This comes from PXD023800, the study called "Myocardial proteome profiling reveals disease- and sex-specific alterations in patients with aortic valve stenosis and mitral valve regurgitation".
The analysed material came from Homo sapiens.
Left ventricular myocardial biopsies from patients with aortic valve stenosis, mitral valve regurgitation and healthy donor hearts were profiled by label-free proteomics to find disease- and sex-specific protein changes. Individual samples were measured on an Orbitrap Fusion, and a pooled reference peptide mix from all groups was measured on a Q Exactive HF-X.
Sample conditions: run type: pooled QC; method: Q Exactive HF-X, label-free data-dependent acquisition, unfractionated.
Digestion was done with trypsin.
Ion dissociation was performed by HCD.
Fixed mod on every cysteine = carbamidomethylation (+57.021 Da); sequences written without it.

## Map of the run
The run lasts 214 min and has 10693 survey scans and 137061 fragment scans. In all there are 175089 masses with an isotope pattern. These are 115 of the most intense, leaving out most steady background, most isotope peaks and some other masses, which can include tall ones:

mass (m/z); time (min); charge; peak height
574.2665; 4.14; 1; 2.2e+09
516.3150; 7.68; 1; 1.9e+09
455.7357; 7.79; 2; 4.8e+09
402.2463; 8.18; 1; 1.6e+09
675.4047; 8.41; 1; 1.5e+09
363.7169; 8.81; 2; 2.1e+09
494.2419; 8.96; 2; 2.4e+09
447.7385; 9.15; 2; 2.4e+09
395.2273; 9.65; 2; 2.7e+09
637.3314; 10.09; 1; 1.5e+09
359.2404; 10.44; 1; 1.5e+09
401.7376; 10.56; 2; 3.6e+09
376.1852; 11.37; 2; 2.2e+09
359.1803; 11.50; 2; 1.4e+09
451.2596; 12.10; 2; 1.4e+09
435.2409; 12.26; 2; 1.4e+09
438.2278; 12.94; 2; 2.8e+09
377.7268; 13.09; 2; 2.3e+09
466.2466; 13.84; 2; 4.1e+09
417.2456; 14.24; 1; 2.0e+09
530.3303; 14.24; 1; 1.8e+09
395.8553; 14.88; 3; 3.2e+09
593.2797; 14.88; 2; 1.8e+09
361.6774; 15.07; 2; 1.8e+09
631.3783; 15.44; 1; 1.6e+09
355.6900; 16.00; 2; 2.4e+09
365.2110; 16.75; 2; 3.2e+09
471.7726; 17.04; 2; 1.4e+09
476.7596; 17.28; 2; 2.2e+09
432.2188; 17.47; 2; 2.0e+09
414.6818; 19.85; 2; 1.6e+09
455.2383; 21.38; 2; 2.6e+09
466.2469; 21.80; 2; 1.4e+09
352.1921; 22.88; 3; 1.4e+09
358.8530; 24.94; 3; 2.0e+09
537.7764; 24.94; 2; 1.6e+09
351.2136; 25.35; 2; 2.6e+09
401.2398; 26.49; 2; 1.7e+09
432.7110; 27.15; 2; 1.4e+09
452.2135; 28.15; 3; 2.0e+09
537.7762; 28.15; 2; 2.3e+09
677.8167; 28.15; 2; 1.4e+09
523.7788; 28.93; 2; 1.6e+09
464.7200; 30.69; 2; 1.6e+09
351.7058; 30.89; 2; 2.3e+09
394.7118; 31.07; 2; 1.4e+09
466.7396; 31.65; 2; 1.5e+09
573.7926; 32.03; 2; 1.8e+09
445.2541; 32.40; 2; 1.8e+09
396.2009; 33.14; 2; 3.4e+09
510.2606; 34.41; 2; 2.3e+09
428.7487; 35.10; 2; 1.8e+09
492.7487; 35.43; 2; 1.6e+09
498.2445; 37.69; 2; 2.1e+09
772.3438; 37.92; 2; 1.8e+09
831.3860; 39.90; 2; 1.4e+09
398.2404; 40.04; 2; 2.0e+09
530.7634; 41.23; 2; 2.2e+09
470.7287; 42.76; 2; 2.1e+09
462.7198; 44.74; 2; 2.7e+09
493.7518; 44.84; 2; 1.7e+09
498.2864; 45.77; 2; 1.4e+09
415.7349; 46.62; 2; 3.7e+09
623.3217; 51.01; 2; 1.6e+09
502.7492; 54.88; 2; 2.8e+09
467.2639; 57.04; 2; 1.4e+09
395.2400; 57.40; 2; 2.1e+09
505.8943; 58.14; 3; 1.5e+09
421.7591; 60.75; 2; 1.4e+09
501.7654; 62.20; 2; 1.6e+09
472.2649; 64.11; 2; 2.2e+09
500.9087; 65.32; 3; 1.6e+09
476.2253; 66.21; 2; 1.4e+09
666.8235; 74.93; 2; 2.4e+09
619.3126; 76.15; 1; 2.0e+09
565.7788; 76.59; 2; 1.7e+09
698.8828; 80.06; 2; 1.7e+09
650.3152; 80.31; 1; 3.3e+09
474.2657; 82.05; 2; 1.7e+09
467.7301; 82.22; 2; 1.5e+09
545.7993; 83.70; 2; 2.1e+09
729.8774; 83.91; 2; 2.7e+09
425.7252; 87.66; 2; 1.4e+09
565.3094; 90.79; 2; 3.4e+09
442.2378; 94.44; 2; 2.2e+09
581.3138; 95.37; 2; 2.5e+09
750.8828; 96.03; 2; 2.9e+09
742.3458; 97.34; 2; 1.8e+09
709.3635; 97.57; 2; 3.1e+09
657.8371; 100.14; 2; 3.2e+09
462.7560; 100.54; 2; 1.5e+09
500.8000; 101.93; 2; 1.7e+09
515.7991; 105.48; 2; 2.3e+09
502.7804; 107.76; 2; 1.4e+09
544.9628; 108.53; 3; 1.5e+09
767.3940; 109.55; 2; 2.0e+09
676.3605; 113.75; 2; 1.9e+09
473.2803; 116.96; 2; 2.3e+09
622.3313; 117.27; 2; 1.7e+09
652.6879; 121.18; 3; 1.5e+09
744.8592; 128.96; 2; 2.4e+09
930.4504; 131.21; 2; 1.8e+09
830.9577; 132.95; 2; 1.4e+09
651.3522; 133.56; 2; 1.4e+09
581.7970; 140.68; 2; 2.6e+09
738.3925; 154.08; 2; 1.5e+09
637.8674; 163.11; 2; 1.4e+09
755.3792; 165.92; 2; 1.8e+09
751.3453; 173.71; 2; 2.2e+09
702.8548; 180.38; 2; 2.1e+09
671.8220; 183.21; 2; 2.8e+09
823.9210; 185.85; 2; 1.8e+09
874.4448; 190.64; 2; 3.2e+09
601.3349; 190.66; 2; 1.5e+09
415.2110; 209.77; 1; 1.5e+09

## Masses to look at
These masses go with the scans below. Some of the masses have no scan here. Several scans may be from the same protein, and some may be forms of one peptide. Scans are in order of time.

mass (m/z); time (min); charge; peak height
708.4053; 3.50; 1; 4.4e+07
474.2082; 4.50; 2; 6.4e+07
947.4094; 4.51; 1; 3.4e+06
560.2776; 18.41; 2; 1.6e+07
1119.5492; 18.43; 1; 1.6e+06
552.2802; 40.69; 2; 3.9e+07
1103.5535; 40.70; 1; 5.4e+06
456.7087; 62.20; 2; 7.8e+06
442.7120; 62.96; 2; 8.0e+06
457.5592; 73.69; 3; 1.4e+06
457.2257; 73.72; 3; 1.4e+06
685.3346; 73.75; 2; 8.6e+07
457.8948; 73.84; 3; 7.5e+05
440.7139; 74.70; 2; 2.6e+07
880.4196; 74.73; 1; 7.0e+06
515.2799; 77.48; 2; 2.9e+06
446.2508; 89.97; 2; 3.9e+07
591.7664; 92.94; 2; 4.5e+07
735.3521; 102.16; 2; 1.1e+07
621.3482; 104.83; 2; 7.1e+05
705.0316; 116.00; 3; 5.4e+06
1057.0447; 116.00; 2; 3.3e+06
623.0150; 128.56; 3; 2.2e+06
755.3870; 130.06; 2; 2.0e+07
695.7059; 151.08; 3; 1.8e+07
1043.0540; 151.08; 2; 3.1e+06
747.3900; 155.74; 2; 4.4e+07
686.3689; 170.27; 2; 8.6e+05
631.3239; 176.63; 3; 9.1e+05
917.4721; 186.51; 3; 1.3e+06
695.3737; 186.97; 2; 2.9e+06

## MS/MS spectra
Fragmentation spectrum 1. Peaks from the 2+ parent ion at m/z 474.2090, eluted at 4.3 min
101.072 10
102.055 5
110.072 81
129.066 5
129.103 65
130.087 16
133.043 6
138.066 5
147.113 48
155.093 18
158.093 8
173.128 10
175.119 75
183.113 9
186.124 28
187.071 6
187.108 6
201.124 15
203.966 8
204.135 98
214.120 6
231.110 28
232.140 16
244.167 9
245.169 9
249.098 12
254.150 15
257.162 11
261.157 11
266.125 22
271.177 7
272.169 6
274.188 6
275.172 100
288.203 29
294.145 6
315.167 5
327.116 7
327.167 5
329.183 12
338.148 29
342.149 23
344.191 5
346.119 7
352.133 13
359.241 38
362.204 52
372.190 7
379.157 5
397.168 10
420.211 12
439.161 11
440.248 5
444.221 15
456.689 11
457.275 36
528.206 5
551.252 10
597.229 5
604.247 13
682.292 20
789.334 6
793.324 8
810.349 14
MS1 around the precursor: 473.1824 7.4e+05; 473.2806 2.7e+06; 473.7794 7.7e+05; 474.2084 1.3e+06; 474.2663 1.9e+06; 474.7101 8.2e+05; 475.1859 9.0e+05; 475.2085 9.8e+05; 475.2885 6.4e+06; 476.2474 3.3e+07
Candidate peptides:
  HQMMSEGK - 0.99
Protein: Titin (TTN, Q8WZ42)
Peak assignments:
imm Q: 101.07
imm E: 102.06
imm H: 110.07
y1-H2O: 129.10
y1-NH3: 130.09
y1: 147.11
y2-H2O: 186.12
y2-NH3: 187.11
y2: 204.14
b2-NH3: 249.10
b2: 266.13
y3-H2O: 315.17
b3-H2O: 379.16
b3: 397.17
y4: 420.21
b4: 528.21
y5: 551.25
b5-H2O: 597.23
y6: 682.29
y7-NH3: 793.32
y7: 810.35

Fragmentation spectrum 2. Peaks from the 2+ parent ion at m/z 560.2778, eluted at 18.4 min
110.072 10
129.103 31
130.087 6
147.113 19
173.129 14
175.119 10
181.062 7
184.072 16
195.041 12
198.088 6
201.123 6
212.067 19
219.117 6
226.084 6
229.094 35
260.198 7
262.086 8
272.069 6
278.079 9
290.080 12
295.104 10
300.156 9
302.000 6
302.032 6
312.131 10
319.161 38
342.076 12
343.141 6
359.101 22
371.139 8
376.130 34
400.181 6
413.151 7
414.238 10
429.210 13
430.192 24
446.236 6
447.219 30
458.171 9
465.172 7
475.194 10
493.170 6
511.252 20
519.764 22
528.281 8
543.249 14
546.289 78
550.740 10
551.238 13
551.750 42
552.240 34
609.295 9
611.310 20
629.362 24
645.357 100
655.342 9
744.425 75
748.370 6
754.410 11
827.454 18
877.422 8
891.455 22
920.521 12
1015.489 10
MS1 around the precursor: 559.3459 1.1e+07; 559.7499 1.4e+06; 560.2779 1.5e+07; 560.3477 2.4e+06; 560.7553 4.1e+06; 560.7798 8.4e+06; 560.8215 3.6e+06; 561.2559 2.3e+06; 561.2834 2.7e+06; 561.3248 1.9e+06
Candidate peptides:
  NNM[Oxidation]VVVQGDK - 0.99
Protein: Titin (TTN, Q8WZ42)
Peak assignments:
y1-H2O: 129.10
y1-NH3: 130.09
y1: 147.11
b2-NH3: 212.07
b2: 229.09
int NM[Oxidation]: 262.09
b3-CH4SO: 312.13
y3: 319.16
b3-NH3: 359.10
b3: 376.13
int VQGD: 400.18
y8-CH4SO^2+: 414.24
y4-H2O: 429.21
y4-NH3: 430.19
y8^2+: 446.24
y4: 447.22
b4-NH3: 458.17
b4: 475.19
y5-H2O: 528.28
y5: 546.29
y6: 645.36
y7: 744.43
y8: 891.46

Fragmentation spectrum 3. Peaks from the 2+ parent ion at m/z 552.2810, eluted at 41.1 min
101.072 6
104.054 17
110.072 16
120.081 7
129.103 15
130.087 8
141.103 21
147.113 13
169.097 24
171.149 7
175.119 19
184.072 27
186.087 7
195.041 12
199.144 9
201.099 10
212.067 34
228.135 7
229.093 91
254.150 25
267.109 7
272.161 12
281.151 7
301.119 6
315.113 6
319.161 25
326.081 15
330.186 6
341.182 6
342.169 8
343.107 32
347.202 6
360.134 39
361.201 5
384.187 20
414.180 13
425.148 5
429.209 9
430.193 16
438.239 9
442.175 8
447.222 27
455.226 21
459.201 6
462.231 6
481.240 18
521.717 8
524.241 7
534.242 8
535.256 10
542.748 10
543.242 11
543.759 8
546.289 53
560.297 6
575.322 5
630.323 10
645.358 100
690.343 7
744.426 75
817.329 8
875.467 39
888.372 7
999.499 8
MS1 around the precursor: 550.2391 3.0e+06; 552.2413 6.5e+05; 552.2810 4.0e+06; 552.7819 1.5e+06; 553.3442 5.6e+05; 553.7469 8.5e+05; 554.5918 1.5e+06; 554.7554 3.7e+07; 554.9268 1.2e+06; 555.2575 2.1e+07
Against scan 2, this peptide measures about 15.99 Da lighter. The peaks in common include that scan's b2, y1, y3, y4, y5, y6 and y7. Moved by the same mass, divided by the ion's charge: that scan's b3 to 360.13, b4 to 459.20, y8 to 875.47, y8^2+ to 438.24.
Candidate peptides:
  NNMVVVQGDK - 0.99
Protein: Titin (TTN, Q8WZ42)
Peak assignments:
imm Q: 101.07
imm M: 104.05
y1-H2O: 129.10
y1-NH3: 130.09
y1: 147.11
int VV-CO: 171.15
int QG: 186.09
int VV: 199.14
a2: 201.10
b2-NH3: 212.07
int VQ: 228.14
b2: 229.09
y3: 319.16
int MVV: 330.19
b3-NH3: 343.11
b3: 360.13
y4-H2O: 429.21
y4-NH3: 430.19
y8^2+: 438.24
b4-NH3: 442.18
y4: 447.22
b4: 459.20
y5: 546.29
y6: 645.36
y7: 744.43
y8: 875.47

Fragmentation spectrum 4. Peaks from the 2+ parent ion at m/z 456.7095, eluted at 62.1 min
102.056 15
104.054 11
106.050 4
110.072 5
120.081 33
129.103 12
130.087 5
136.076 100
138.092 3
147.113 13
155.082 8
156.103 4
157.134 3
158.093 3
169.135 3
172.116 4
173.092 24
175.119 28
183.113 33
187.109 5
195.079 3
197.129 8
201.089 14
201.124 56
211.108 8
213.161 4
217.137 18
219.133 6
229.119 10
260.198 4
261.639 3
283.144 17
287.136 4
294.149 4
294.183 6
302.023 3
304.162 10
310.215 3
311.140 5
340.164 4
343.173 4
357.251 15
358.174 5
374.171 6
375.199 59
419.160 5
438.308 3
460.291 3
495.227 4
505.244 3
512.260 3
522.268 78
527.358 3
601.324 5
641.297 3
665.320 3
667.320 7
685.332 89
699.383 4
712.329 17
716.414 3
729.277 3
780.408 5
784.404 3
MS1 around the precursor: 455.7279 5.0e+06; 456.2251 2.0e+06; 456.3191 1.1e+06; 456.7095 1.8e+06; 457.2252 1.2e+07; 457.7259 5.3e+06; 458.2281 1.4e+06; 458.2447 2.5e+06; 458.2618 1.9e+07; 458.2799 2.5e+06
Candidate peptides:
  AEAEW[Dioxidation]FK - 0.40
Protein: Titin (TTN, Q8WZ42), if the peptide is right
Peak assignments:
imm E: 102.06
imm F: 120.08
y1-H2O: 129.10
y1-NH3: 130.09
y1: 147.11
a2: 173.09
b2: 201.09
y2: 294.18
y3-NH3: 495.23
y3: 512.26
y4: 641.30
y5: 712.33

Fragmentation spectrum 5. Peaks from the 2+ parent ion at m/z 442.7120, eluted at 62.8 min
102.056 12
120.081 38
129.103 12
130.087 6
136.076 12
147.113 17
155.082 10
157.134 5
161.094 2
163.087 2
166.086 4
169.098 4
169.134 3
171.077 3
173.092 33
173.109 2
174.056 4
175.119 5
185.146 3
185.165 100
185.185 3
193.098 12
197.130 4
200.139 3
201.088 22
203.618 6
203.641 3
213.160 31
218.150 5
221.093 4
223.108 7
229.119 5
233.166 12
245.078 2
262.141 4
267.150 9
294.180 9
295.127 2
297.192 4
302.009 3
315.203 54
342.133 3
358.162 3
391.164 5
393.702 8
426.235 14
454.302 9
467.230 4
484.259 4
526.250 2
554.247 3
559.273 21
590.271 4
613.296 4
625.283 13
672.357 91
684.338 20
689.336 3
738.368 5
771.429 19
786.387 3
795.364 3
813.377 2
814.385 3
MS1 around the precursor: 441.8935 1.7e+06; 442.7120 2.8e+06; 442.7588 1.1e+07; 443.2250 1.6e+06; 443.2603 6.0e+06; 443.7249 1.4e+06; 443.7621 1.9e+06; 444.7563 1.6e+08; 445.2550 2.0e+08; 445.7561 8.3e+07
Candidate peptides:
  AEAEW[Trp->Kynurenin]FK - 0.90
Protein: Titin (TTN, Q8WZ42)
Peak assignments:
imm E: 102.06
imm F: 120.08
y1-H2O: 129.10
y1-NH3: 130.09
y1: 147.11
a2: 173.09
b2: 201.09
y2: 294.18
int AEW[Trp->Kynurenin]: 391.16
y3-NH3: 467.23
y3: 484.26
y4: 613.30
y5: 684.34
y6-H2O: 795.36
y6: 813.38

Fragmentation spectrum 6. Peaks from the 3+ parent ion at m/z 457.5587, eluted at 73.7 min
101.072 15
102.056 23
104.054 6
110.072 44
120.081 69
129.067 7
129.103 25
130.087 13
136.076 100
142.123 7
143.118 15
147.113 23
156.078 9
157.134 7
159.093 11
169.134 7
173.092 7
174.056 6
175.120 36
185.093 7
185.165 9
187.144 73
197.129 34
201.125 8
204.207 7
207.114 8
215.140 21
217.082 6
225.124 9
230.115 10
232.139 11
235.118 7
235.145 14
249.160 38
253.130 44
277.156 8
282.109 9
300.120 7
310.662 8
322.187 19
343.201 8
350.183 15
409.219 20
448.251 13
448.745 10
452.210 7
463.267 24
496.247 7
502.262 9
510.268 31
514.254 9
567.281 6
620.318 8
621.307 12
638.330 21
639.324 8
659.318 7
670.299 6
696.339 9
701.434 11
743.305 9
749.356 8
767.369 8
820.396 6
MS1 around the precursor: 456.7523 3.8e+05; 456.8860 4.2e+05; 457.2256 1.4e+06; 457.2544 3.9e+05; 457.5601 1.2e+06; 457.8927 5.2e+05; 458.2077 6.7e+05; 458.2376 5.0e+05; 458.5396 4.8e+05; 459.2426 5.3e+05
Candidate peptides:
  TIDTTAEQTSFR selected as M+1 - 0.99
Protein: Titin (TTN, Q8WZ42)
Peak assignments:
imm Q: 101.07
imm E: 102.06
imm F: 120.08
y1: 175.12
a2: 187.14
b2-H2O: 197.13
b2: 215.14
y5-H2O^2+: 310.66
y2: 322.19
y3: 409.22
y4: 510.27
b5-H2O: 514.25
y5-H2O: 620.32
y5: 638.33
y6-H2O: 749.36
y6: 767.37
y7-H2O: 820.40

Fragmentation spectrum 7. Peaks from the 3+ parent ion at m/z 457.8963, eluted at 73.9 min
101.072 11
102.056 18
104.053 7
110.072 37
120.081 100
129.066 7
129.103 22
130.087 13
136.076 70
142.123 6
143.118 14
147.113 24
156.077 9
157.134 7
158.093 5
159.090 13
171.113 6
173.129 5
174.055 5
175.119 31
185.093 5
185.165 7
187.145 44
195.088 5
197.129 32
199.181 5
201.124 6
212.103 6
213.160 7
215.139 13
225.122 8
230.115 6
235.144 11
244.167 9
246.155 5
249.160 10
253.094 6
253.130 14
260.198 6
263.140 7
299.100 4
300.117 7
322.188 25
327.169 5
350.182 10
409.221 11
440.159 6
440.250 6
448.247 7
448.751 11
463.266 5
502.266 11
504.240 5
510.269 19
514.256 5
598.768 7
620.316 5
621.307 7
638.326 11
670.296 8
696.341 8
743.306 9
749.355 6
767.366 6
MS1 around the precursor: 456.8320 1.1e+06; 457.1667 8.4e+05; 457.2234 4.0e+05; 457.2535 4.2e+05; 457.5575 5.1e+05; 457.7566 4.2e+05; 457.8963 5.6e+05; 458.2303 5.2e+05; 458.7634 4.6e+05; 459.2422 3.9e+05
Candidate peptides:
  TIDTTAEQTSFR selected as M+2 - 0.99
Protein: Titin (TTN, Q8WZ42)
Peak assignments:
imm Q: 101.07
imm E: 102.06
imm F: 120.08
y1-NH3: 158.09
y1: 175.12
a2: 187.15
b2-H2O: 197.13
b2: 215.14
y2: 322.19
y3: 409.22
y4: 510.27
b5-H2O: 514.26
y5-H2O: 620.32
y5: 638.33
y6-H2O: 749.36
y6: 767.37

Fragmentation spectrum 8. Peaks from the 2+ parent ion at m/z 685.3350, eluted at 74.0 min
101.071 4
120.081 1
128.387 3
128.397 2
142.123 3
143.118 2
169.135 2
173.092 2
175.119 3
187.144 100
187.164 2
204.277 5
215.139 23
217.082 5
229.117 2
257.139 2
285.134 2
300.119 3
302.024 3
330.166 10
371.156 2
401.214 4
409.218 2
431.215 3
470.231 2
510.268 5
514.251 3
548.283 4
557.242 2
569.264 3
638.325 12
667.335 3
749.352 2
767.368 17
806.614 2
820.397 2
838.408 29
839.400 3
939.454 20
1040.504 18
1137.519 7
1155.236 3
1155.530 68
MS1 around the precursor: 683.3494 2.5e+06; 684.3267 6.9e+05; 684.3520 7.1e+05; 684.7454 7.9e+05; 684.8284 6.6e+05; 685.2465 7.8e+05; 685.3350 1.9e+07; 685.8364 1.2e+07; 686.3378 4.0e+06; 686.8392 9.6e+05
Candidate peptides:
  TIDTTAEQTSFR - 0.99
Protein: Titin (TTN, Q8WZ42)
Peak assignments:
imm Q: 101.07
imm F: 120.08
int TA: 173.09
y1: 175.12
a2: 187.14
b2: 215.14
int DT: 217.08
int ID: 229.12
b3: 330.17
y3: 409.22
b4: 431.22
y8^2+: 470.23
y4: 510.27
b5-H2O: 514.25
y10-H2O^2+: 569.26
y5: 638.33
y6-H2O: 749.35
y6: 767.37
y7-H2O: 820.40
y7: 838.41
y8: 939.45
y9: 1040.50
y10-H2O: 1137.52
y10: 1155.53

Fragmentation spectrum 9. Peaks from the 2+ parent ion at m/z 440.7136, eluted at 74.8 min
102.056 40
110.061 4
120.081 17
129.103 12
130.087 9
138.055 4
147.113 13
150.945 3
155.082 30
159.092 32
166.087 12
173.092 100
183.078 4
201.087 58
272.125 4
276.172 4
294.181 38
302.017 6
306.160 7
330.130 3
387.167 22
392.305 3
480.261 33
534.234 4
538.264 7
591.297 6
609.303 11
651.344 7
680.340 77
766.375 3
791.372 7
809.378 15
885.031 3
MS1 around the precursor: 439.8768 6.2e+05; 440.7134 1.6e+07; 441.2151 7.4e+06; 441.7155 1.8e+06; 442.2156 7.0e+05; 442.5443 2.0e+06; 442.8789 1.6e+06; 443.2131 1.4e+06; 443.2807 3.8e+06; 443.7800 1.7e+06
Relative to scan 5, the neutral mass is about 4.00 Da lighter. The peaks in common include scan 5's b2, y1 and y2. Moved by the same mass: scan 5's y3 to 480.26, y4 to 609.30, y5 to 680.34, y6 to 809.38.
Candidate peptides:
  AEAEWFK - 0.99
Protein: Titin (TTN, Q8WZ42)
Peak assignments:
imm E: 102.06
imm F: 120.08
y1-H2O: 129.10
y1-NH3: 130.09
y1: 147.11
imm W: 159.09
a2: 173.09
b2-H2O: 183.08
b2: 201.09
b3: 272.13
y2-H2O: 276.17
y2: 294.18
int EAE: 330.13
int AEW: 387.17
y3: 480.26
int AEWF: 534.23
y4-H2O: 591.30
y4: 609.30
y5: 680.34
y6-H2O: 791.37
y6: 809.38

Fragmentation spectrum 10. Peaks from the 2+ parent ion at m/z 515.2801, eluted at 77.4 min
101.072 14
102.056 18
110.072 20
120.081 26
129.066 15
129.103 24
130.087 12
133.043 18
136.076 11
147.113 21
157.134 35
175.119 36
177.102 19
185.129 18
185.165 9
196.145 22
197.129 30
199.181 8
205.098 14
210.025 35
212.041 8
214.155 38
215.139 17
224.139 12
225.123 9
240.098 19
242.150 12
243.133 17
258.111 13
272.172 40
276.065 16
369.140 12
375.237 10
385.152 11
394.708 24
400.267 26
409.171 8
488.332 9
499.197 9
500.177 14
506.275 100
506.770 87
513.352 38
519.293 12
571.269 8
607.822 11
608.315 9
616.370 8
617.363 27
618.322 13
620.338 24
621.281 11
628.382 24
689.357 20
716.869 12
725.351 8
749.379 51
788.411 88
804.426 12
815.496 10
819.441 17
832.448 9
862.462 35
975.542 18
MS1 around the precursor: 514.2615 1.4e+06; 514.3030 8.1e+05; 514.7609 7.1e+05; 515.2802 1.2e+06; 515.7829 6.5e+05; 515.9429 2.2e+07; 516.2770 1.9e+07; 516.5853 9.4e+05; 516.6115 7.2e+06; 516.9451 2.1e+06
Candidate peptides:
  QICDIKPR - 0.99
Protein: Titin (TTN, Q8WZ42)
Peak assignments:
a1: 101.07
imm C(cam): 133.04
y1: 175.12
a2: 214.16
b2-H2O: 224.14
b2-NH3: 225.12
b2: 242.15
y2: 272.17
int CD: 276.07
b3-NH3: 385.15
y6^2+: 394.71
y3: 400.27
b4-H2O: 499.20
b4-NH3: 500.18
precursor-H2O^2+: 506.28
precursor-NH3^2+: 506.77
y4: 513.35
y5: 628.38
y6: 788.41

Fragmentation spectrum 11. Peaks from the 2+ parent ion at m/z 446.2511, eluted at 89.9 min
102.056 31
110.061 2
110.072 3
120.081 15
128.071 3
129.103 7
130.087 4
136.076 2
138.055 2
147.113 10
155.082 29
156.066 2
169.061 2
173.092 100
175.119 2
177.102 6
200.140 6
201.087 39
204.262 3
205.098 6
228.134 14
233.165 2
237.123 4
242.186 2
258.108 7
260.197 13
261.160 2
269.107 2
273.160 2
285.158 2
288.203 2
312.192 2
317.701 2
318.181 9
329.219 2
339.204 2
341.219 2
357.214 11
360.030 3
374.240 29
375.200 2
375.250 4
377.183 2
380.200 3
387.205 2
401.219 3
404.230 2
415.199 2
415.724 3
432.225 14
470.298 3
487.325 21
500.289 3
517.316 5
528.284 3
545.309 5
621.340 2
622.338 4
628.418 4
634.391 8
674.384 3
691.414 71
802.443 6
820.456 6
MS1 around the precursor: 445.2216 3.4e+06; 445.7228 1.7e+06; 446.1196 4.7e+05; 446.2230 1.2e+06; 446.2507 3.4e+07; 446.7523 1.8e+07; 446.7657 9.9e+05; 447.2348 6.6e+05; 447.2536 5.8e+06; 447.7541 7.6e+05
Candidate peptides:
  AEGFINLK - 0.99
Protein: Titin (TTN, Q8WZ42)
Peak assignments:
imm E: 102.06
imm F: 120.08
y1-H2O: 129.10
y1-NH3: 130.09
y1: 147.11
a2: 173.09
int GF-CO: 177.10
int IN-CO: 200.14
b2: 201.09
int GF: 205.10
int IN: 228.13
int FI-CO: 233.17
y2-H2O: 242.19
b3: 258.11
y2: 260.20
int FI: 261.16
y5^2+: 317.70
int GFI: 318.18
int INL: 341.22
y3-NH3: 357.21
y3: 374.24
int FIN: 375.20
int GFIN: 432.23
y4-NH3: 470.30
y4: 487.33
y5: 634.39
y6-NH3: 674.38
y6: 691.41
y7-H2O: 802.44
y7: 820.46

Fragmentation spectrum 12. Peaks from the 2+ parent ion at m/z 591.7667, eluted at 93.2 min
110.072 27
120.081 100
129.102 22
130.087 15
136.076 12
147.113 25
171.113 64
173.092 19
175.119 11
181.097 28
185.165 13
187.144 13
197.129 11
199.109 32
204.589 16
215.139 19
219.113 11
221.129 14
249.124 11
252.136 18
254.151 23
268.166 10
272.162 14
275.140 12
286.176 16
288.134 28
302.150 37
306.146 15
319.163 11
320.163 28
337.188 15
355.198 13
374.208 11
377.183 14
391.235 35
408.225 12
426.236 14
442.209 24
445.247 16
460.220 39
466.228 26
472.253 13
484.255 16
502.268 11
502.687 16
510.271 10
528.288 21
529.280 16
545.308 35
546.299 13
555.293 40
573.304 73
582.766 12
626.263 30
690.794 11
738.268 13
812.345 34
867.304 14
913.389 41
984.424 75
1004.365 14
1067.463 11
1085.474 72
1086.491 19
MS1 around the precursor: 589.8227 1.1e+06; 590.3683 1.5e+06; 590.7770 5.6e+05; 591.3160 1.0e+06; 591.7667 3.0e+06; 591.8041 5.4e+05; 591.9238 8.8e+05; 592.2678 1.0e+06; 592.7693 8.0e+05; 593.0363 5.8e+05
Candidate peptides:
  PTATWCFGDK - 0.99
Protein: Titin (TTN, Q8WZ42)
Peak assignments:
imm F: 120.08
y1-H2O: 129.10
y1-NH3: 130.09
y1: 147.11
a2: 171.11
b2-H2O: 181.10
b2: 199.11
b3-H2O: 252.14
y3: 319.16
int TATW: 460.22
y4: 466.23
precursor-H2O^2+: 582.77
y5: 626.26
y6: 812.35
y7: 913.39
y8: 984.42
y9-H2O: 1067.46
y9: 1085.47

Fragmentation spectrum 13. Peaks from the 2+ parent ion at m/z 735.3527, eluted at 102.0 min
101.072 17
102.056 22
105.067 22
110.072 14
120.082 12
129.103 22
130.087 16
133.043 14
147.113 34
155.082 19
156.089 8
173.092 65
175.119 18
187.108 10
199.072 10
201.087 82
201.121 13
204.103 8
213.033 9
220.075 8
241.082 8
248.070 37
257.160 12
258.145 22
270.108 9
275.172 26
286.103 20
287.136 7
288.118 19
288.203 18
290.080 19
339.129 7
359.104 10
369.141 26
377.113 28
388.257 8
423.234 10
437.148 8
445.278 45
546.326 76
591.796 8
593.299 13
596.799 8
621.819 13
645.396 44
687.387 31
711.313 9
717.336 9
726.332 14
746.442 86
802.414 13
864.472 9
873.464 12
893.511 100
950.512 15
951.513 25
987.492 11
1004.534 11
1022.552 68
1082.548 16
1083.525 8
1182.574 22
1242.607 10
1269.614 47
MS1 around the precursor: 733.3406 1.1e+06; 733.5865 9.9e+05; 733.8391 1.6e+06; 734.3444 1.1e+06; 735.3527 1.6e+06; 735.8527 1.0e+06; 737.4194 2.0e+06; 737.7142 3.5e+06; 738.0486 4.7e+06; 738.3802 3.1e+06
Candidate peptides:
  AESCEFTVTGLQK - 0.99
Protein: Titin (TTN, Q8WZ42)
Peak assignments:
imm Q: 101.07
imm E: 102.06
imm F: 120.08
y1-H2O: 129.10
y1-NH3: 130.09
imm C(cam): 133.04
y1: 147.11
a2: 173.09
b2: 201.09
int SC-CO: 220.08
int SC: 248.07
y2-H2O: 257.16
y2-NH3: 258.15
b3-H2O: 270.11
y2: 275.17
b3: 288.12
int CE: 290.08
int ESC-H2O: 359.10
int ESC: 377.11
y3: 388.26
int CEF: 437.15
y4: 445.28
y5: 546.33
y10^2+: 591.80
y6: 645.40
y7: 746.44
y8: 893.51
y9-H2O: 1004.53
y9: 1022.55
y10: 1182.57
y11: 1269.61

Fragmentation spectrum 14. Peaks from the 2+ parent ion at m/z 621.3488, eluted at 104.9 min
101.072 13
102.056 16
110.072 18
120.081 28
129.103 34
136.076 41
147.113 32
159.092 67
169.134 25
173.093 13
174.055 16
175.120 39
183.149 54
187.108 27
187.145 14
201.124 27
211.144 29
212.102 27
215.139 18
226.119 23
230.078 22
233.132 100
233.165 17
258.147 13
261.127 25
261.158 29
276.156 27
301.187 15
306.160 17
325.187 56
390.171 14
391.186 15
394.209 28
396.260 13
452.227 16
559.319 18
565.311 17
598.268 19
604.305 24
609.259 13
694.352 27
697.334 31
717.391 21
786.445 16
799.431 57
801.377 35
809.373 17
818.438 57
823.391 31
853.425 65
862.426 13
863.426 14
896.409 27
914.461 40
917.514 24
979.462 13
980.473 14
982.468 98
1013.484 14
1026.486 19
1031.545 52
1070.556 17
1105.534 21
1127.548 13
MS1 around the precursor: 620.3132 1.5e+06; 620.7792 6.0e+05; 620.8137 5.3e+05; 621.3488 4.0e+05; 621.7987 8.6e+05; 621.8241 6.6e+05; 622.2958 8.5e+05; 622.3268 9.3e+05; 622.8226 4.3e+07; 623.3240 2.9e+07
Candidate peptides:
  PLNVTITDVNR - 0.99
Protein: Titin (TTN, Q8WZ42)
Peak assignments:
y1: 175.12
a2: 183.15
b2: 211.14
b3: 325.19
y5: 604.31
y6: 717.39
y7: 818.44
y8: 917.51
y9: 1031.55

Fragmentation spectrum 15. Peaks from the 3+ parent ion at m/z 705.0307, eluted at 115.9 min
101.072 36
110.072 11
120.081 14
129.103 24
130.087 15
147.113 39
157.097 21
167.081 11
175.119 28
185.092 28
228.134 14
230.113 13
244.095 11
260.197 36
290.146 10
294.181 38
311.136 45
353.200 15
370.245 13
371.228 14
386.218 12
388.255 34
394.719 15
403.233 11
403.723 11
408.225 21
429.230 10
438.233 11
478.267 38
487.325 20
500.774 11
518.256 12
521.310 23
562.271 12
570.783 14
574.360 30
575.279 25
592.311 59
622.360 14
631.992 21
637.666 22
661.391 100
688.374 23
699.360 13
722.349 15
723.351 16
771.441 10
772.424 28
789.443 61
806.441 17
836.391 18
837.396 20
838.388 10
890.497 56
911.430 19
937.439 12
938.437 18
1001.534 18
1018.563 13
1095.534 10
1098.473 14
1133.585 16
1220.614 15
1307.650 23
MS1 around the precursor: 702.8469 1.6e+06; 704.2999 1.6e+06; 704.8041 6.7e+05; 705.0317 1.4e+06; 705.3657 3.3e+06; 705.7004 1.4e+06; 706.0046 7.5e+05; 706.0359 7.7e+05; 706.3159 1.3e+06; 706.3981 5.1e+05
Candidate peptides:
  PSPPVNLTSSDQTQSSVQLK - 0.99
Protein: Titin (TTN, Q8WZ42)
Peak assignments:
imm Q: 101.07
y1-H2O: 129.10
y1-NH3: 130.09
y1: 147.11
a2: 157.10
b2-H2O: 167.08
b2: 185.09
int NL: 228.13
int QT: 230.11
int DQ: 244.10
y2: 260.20
int PPV: 294.18
y3-H2O: 370.25
y3-NH3: 371.23
y7-H2O^2+: 386.22
y3: 388.26
int PPVN: 408.23
b5: 478.27
y4: 487.33
y9-H2O^2+: 500.77
int PPVNL: 521.31
y5: 574.36
b6-NH3: 575.28
b6: 592.31
int PPVNLT: 622.36
y6: 661.39
b7-NH3: 688.37
precursor-NH3^3+: 699.36
y7-H2O: 771.44
y7-NH3: 772.42
y7: 789.44
b8: 806.44
y8: 890.50
y9-NH3: 1001.53
y9: 1018.56
b11: 1095.53
y10: 1133.59
y11: 1220.61
y12: 1307.65

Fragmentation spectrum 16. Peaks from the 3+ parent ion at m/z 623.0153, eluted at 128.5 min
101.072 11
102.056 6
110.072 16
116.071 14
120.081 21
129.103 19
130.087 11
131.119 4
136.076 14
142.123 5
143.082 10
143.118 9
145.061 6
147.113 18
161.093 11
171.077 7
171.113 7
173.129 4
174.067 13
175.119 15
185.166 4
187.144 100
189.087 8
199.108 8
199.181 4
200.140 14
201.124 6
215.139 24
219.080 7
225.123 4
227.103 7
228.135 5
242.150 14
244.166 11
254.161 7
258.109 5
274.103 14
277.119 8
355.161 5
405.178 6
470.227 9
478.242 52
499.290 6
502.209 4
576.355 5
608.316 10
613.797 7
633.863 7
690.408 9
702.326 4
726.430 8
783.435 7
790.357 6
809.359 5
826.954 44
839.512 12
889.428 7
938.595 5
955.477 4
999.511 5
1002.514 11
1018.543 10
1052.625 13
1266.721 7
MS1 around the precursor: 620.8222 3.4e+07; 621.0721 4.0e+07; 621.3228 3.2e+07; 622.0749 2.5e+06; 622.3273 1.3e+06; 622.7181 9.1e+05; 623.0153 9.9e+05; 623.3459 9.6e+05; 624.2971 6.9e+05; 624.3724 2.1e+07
Candidate peptides:
  TISGEIDVNVIARPSAPK - 0.99
Protein: Titin (TTN, Q8WZ42)
Peak assignments:
imm E: 102.06
y1-H2O: 129.10
y1-NH3: 130.09
y1: 147.11
a2: 187.14
b2: 215.14
y2: 244.17
int SGE: 274.10
b5-H2O: 470.23
y5: 499.29
y11^2+: 576.36
y12^2+: 633.86
y13^2+: 690.41
y7: 726.43
y15^2+: 783.44
y16^2+: 826.95
y8: 839.51
y10: 1052.63
y12: 1266.72

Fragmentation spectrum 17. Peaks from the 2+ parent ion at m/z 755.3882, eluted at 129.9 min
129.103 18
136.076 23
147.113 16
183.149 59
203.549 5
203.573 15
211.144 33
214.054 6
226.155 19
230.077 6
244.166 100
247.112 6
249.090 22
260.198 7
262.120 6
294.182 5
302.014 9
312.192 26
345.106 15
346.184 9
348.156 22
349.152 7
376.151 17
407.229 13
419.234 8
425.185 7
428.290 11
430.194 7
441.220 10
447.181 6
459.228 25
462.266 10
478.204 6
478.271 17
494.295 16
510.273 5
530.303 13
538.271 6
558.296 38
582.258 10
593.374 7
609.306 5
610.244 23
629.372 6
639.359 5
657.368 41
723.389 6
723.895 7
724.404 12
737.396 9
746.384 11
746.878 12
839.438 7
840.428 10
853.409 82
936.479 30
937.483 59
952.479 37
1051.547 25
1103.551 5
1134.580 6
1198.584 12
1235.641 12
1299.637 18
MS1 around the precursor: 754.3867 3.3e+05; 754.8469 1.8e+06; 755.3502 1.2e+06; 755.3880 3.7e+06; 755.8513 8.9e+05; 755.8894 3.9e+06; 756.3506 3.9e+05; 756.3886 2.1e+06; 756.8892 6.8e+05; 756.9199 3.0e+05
Candidate peptides:
  PLTM[Oxidation]VVPYDAYPK - 0.99
Protein: Titin (TTN, Q8WZ42)
Peak assignments:
y1-H2O: 129.10
imm Y: 136.08
y1: 147.11
a2: 183.15
b2: 211.14
y2-H2O: 226.16
y2: 244.17
int M[Oxidation]V: 247.11
int TM[Oxidation]: 249.09
b3-H2O: 294.18
b3: 312.19
int TM[Oxidation]V: 348.16
int PYD: 376.15
y3: 407.23
b4-H2O: 441.22
b4: 459.23
y4: 478.27
b5-CH4SO: 494.30
a5: 530.30
b5: 558.30
a6: 629.37
b6-H2O: 639.36
b6: 657.37
precursor-CH4SO^2+: 723.39
precursor-CH4SO^2+ isotope: 723.90
precursor-CH4SO^2+ 2nd isotope: 724.40
precursor-H2O^2+: 746.38
precursor-NH3^2+: 746.88
y7: 853.41
y8: 952.48
y9: 1051.55
b10: 1103.55
y10-CH4SO: 1134.58
y10: 1198.58
y11: 1299.64

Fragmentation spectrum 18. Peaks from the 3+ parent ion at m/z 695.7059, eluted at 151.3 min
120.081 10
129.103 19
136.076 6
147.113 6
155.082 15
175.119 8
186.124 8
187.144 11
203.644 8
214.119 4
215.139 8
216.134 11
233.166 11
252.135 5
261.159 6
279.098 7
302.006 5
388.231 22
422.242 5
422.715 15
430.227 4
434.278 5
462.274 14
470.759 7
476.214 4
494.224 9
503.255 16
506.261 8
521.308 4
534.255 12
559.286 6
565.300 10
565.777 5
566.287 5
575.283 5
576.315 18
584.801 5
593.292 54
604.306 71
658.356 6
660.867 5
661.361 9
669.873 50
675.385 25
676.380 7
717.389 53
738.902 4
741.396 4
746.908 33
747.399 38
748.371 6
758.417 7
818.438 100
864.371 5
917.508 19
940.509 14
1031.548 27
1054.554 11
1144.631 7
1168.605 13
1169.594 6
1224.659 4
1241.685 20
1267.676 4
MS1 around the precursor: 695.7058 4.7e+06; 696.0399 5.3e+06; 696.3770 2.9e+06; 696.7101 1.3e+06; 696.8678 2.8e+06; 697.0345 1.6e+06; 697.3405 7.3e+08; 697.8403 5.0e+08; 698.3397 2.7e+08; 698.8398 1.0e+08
Compared with scan 14, the neutral mass is about 843.41 Da heavier. The peaks in common include scan 14's y1, y5, y6, y7, y8 and y9. Moved by the same mass: scan 14's b2 to 1054.55 (b10 here), b3 to 1168.61 (b11 here).
Candidate peptides:
  SKYDVPGPPLNVTITDVNR - 0.99
Protein: Titin (TTN, Q8WZ42)
Peak assignments:
imm Y: 136.08
int PG: 155.08
y1: 175.12
int NV-CO: 186.12
int TI-CO: 187.14
int NV: 214.12
int TI: 215.14
b2: 216.13
y4^2+: 252.14
int YD: 279.10
y3: 388.23
int PPLN: 422.24
b8^2+: 422.72
int PGPPL: 462.27
b4-H2O: 476.21
b4: 494.22
y4: 503.26
int KYDV: 506.26
int PPLNV: 521.31
a5: 565.30
b5-H2O: 575.28
int PGPPLN: 576.32
b11^2+: 584.80
b5: 593.29
y5: 604.31
y12-H2O^2+: 660.87
y12-NH3^2+: 661.36
y12^2+: 669.87
y6: 717.39
b14^2+: 741.40
y14^2+: 746.91
y7: 818.44
y8: 917.51
y9: 1031.55
b10: 1054.55
y10: 1144.63
b11: 1168.61
y11-NH3: 1224.66
y11: 1241.69
b12: 1267.68

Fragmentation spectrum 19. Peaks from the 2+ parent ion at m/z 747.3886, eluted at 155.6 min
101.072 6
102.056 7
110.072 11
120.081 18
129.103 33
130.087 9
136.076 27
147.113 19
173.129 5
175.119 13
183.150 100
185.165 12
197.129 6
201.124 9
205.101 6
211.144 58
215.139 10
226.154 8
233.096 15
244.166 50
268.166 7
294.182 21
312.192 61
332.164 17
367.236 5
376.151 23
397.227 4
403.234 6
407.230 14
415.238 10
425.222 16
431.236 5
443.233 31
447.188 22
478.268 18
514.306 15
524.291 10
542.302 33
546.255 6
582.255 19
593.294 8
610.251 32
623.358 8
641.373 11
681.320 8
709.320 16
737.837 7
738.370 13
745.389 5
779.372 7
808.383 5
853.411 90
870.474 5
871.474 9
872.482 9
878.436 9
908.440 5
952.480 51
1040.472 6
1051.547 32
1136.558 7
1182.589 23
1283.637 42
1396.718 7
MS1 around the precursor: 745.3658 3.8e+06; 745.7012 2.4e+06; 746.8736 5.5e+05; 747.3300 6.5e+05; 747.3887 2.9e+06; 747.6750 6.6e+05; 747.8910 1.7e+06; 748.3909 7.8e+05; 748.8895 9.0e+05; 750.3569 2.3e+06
Against scan 17, this peptide measures about 16.00 Da lighter. Recurring here: that scan's b3, y1, y2, y3, y4, y7, y8 and y9. Moved by the same mass: scan 17's b4 to 443.23, b5 to 542.30, b6 to 641.37, y10 to 1182.59, y11 to 1283.64.
Candidate peptides:
  PLTMVVPYDAYPK - 0.99
Protein: Titin (TTN, Q8WZ42)
Peak assignments:
y1-H2O: 129.10
y1-NH3: 130.09
imm Y: 136.08
y1: 147.11
a2: 183.15
int VP: 197.13
int TM-CO: 205.10
b2: 211.14
int LT: 215.14
y2-H2O: 226.15
int TM: 233.10
y2: 244.17
b3-H2O: 294.18
b3: 312.19
int TMV: 332.16
int PYD: 376.15
y3: 407.23
a4: 415.24
b4-H2O: 425.22
int TMVV: 431.24
b4: 443.23
int PYDA: 447.19
y4: 478.27
a5: 514.31
b5-H2O: 524.29
b5: 542.30
y5: 593.29
int PYDAY: 610.25
b6-H2O: 623.36
b6: 641.37
y7: 853.41
y8: 952.48
y9: 1051.55
y10: 1182.59
y11: 1283.64
y12: 1396.72

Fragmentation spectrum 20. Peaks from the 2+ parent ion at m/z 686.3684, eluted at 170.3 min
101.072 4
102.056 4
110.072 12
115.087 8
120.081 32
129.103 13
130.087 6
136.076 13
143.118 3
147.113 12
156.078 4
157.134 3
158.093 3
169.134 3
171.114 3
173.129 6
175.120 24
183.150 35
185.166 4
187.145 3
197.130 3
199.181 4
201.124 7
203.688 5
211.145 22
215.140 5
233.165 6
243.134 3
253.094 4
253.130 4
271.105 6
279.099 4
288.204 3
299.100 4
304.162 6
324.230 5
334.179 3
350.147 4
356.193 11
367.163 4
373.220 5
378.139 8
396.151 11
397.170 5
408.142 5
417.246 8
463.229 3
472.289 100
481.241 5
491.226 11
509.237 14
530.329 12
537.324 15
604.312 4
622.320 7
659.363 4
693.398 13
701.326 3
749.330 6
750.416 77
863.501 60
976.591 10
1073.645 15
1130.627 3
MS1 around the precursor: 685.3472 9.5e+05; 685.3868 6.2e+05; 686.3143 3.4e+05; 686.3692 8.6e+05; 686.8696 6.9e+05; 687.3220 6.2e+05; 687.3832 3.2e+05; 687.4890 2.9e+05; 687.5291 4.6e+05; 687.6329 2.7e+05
Candidate peptides:
  D[Dehydrated]GGSPILGYIIER - 0.35
  D[Dehydrated]GGSPIIGYLIER - 0.35
  DGGS[Dehydrated]PILGYIIER - 0.20
Protein: Titin (TTN, Q8WZ42)
Peak assignments for the leading candidate:
imm E: 102.06
imm Y: 136.08
int LG-CO: 143.12
y1-NH3: 158.09
int LG: 171.11
y1: 175.12
int PI-CO: 183.15
int PI: 211.15
int IE-CO: 215.14
int IE: 243.13
a4: 271.11
b4: 299.10
y2: 304.16
int PIL: 324.23
int LGY: 334.18
b5-H2O: 378.14
b5: 396.15
y3: 417.25
a6: 481.24
b6-H2O: 491.23
b6: 509.24
y4: 530.33
y9^2+: 537.32
b7-H2O: 604.31
b7: 622.32
y5: 693.40
y6: 750.42
y7: 863.50
y8: 976.59
y9: 1073.65

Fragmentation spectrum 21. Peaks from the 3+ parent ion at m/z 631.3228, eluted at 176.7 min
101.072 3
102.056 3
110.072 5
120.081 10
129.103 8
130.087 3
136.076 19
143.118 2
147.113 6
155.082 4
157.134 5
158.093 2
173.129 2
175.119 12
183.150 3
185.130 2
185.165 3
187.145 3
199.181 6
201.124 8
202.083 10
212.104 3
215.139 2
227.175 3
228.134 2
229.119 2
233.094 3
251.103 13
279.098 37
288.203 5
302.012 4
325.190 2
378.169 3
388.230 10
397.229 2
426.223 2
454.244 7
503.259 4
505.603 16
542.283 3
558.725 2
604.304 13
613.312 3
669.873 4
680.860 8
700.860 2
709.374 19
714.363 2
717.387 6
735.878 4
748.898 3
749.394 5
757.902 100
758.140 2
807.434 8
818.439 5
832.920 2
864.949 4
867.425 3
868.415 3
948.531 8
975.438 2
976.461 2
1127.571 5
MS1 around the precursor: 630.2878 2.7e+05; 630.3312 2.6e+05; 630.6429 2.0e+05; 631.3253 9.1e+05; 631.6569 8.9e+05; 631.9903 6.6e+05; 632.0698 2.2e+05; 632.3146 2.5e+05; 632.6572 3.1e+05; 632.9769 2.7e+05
Candidate peptides: unknown

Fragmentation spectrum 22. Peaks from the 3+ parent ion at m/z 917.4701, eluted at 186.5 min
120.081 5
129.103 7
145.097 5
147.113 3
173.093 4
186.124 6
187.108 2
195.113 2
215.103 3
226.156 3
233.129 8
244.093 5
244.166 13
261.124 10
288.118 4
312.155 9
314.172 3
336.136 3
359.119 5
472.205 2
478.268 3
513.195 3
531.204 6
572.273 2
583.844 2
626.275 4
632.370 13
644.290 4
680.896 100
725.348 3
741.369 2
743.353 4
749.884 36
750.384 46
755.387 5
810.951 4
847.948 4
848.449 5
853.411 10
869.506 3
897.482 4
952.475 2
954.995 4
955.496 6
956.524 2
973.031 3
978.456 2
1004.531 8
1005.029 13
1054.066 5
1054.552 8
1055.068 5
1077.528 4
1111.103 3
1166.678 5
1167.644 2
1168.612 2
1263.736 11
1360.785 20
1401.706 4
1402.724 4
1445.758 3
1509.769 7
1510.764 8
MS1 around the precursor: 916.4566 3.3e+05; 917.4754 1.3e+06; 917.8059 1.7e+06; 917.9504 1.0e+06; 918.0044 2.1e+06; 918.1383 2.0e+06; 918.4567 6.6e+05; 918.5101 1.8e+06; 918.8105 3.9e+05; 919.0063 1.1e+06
Against scan 17, the neutral mass is about 1240.63 Da heavier. Shared peaks include that scan's y1, y2, y4, y7 and y8.
Candidate peptides:
  TADQDLVVDVGKPLTM[Oxidation]VVPYDAYPK - 0.99
Protein: Titin (TTN, Q8WZ42)
Peak assignments:
y1-H2O: 129.10
a2: 145.10
y1: 147.11
b2: 173.09
y2-H2O: 226.16
y2: 244.17
b3: 288.12
int VVD: 314.17
int DQD: 359.12
int DQDL: 472.21
y4: 478.27
b5-H2O: 513.20
b5: 531.20
b6-H2O: 626.28
b6: 644.29
b7-H2O: 725.35
b7: 743.35
y13^2+: 755.39
y15^2+: 847.95
y15^2+ isotope: 848.45
y7: 853.41
y16^2+: 897.48
y8: 952.48
y17^2+: 955.00
y17^2+ isotope: 955.50
y18^2+: 1004.53
y18^2+ isotope: 1005.03
y19^2+: 1054.07
y13: 1509.77
y13 isotope: 1510.76
Likely interfering peptide: DVPYPPPLSPAIEAIQK [z=2] - b2 215.10, b3 312.16, b5 572.27, y8 869.51, y11 1166.68, y12 1263.74, y13 1360.79

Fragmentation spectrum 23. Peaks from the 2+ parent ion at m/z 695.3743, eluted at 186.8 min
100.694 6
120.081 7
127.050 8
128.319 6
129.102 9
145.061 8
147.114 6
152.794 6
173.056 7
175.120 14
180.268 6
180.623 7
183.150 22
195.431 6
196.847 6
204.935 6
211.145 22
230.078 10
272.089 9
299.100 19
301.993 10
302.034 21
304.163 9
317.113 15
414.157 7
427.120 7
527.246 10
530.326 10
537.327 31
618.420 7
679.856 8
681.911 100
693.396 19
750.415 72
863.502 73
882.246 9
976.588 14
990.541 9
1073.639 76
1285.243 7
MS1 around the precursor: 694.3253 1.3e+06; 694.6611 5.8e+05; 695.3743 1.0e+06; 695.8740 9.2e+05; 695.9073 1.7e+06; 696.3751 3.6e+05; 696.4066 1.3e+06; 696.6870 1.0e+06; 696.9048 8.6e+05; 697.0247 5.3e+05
Candidate peptides:
  DGGSPILGYIIER - 0.50
  DGGSPIIGYLIER - 0.50
Mass alone cannot separate the I and L versions.
Protein: Titin (TTN, Q8WZ42)
Peak assignments for the leading candidate:
a2: 145.06
b2: 173.06
y1: 175.12
int PI-CO: 183.15
int PI: 211.15
b3: 230.08
b4-H2O: 299.10
y2: 304.16
b4: 317.11
b5: 414.16
b6: 527.25
y4: 530.33
y9^2+: 537.33
y5: 693.40
y6: 750.42
y7: 863.50
y8: 976.59
y9: 1073.64

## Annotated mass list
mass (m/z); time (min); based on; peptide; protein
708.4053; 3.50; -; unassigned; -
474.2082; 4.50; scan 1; HQMMSEGK; TTN
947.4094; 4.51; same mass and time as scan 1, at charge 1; HQMMSEGK; TTN
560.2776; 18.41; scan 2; NNM[Oxidation]VVVQGDK; TTN
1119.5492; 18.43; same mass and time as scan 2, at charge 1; NNM[Oxidation]VVVQGDK; TTN
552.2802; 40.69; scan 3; NNMVVVQGDK; TTN
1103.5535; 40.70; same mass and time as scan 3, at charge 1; NNMVVVQGDK; TTN
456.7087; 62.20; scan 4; AEAEW[Dioxidation]FK (only a guess); TTN, if the peptide is right
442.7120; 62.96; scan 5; AEAEW[Trp->Kynurenin]FK; TTN
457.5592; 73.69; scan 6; TIDTTAEQTSFR selected as M+1; TTN
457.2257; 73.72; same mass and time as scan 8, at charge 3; TIDTTAEQTSFR; TTN
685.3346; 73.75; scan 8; TIDTTAEQTSFR; TTN
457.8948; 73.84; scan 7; TIDTTAEQTSFR selected as M+2; TTN
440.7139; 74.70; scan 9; AEAEWFK; TTN
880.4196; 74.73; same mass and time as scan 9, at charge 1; AEAEWFK; TTN
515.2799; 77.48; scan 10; QICDIKPR; TTN
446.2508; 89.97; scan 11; AEGFINLK; TTN
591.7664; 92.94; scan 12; PTATWCFGDK; TTN
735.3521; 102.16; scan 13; AESCEFTVTGLQK; TTN
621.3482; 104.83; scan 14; PLNVTITDVNR; TTN
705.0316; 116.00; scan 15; PSPPVNLTSSDQTQSSVQLK; TTN
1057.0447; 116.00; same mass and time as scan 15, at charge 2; PSPPVNLTSSDQTQSSVQLK; TTN
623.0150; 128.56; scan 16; TISGEIDVNVIARPSAPK; TTN
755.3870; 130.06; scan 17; PLTM[Oxidation]VVPYDAYPK; TTN
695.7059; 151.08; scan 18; SKYDVPGPPLNVTITDVNR; TTN
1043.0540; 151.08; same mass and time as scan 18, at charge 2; SKYDVPGPPLNVTITDVNR; TTN
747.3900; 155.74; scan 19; PLTMVVPYDAYPK; TTN
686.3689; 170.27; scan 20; D[Dehydrated]GGSPILGYIIER (site uncertain); TTN
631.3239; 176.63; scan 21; unassigned; -
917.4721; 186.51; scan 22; TADQDLVVDVGKPLTM[Oxidation]VVPYDAYPK; TTN
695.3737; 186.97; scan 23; DGGSPILGYIIER (I or L uncertain); TTN

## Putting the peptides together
- Scans 1, 2, 3, 5, 6, 7, 8, 9, 10, 11, 12, 13, 14, 15, 16, 17, 18, 19, 20, 22 and 23: 15 peptides of Titin (TTN, Q8WZ42). These scans cover residues 13874-13891, 13896-13903, 13931-13962, 13971-13982, 14005-14012, 14070-14082, 14113-14131, 14219-14238, 14245-14257, 14351-14360 and 14402-14419 of its 34350 residues. Scan 4 may belong here too.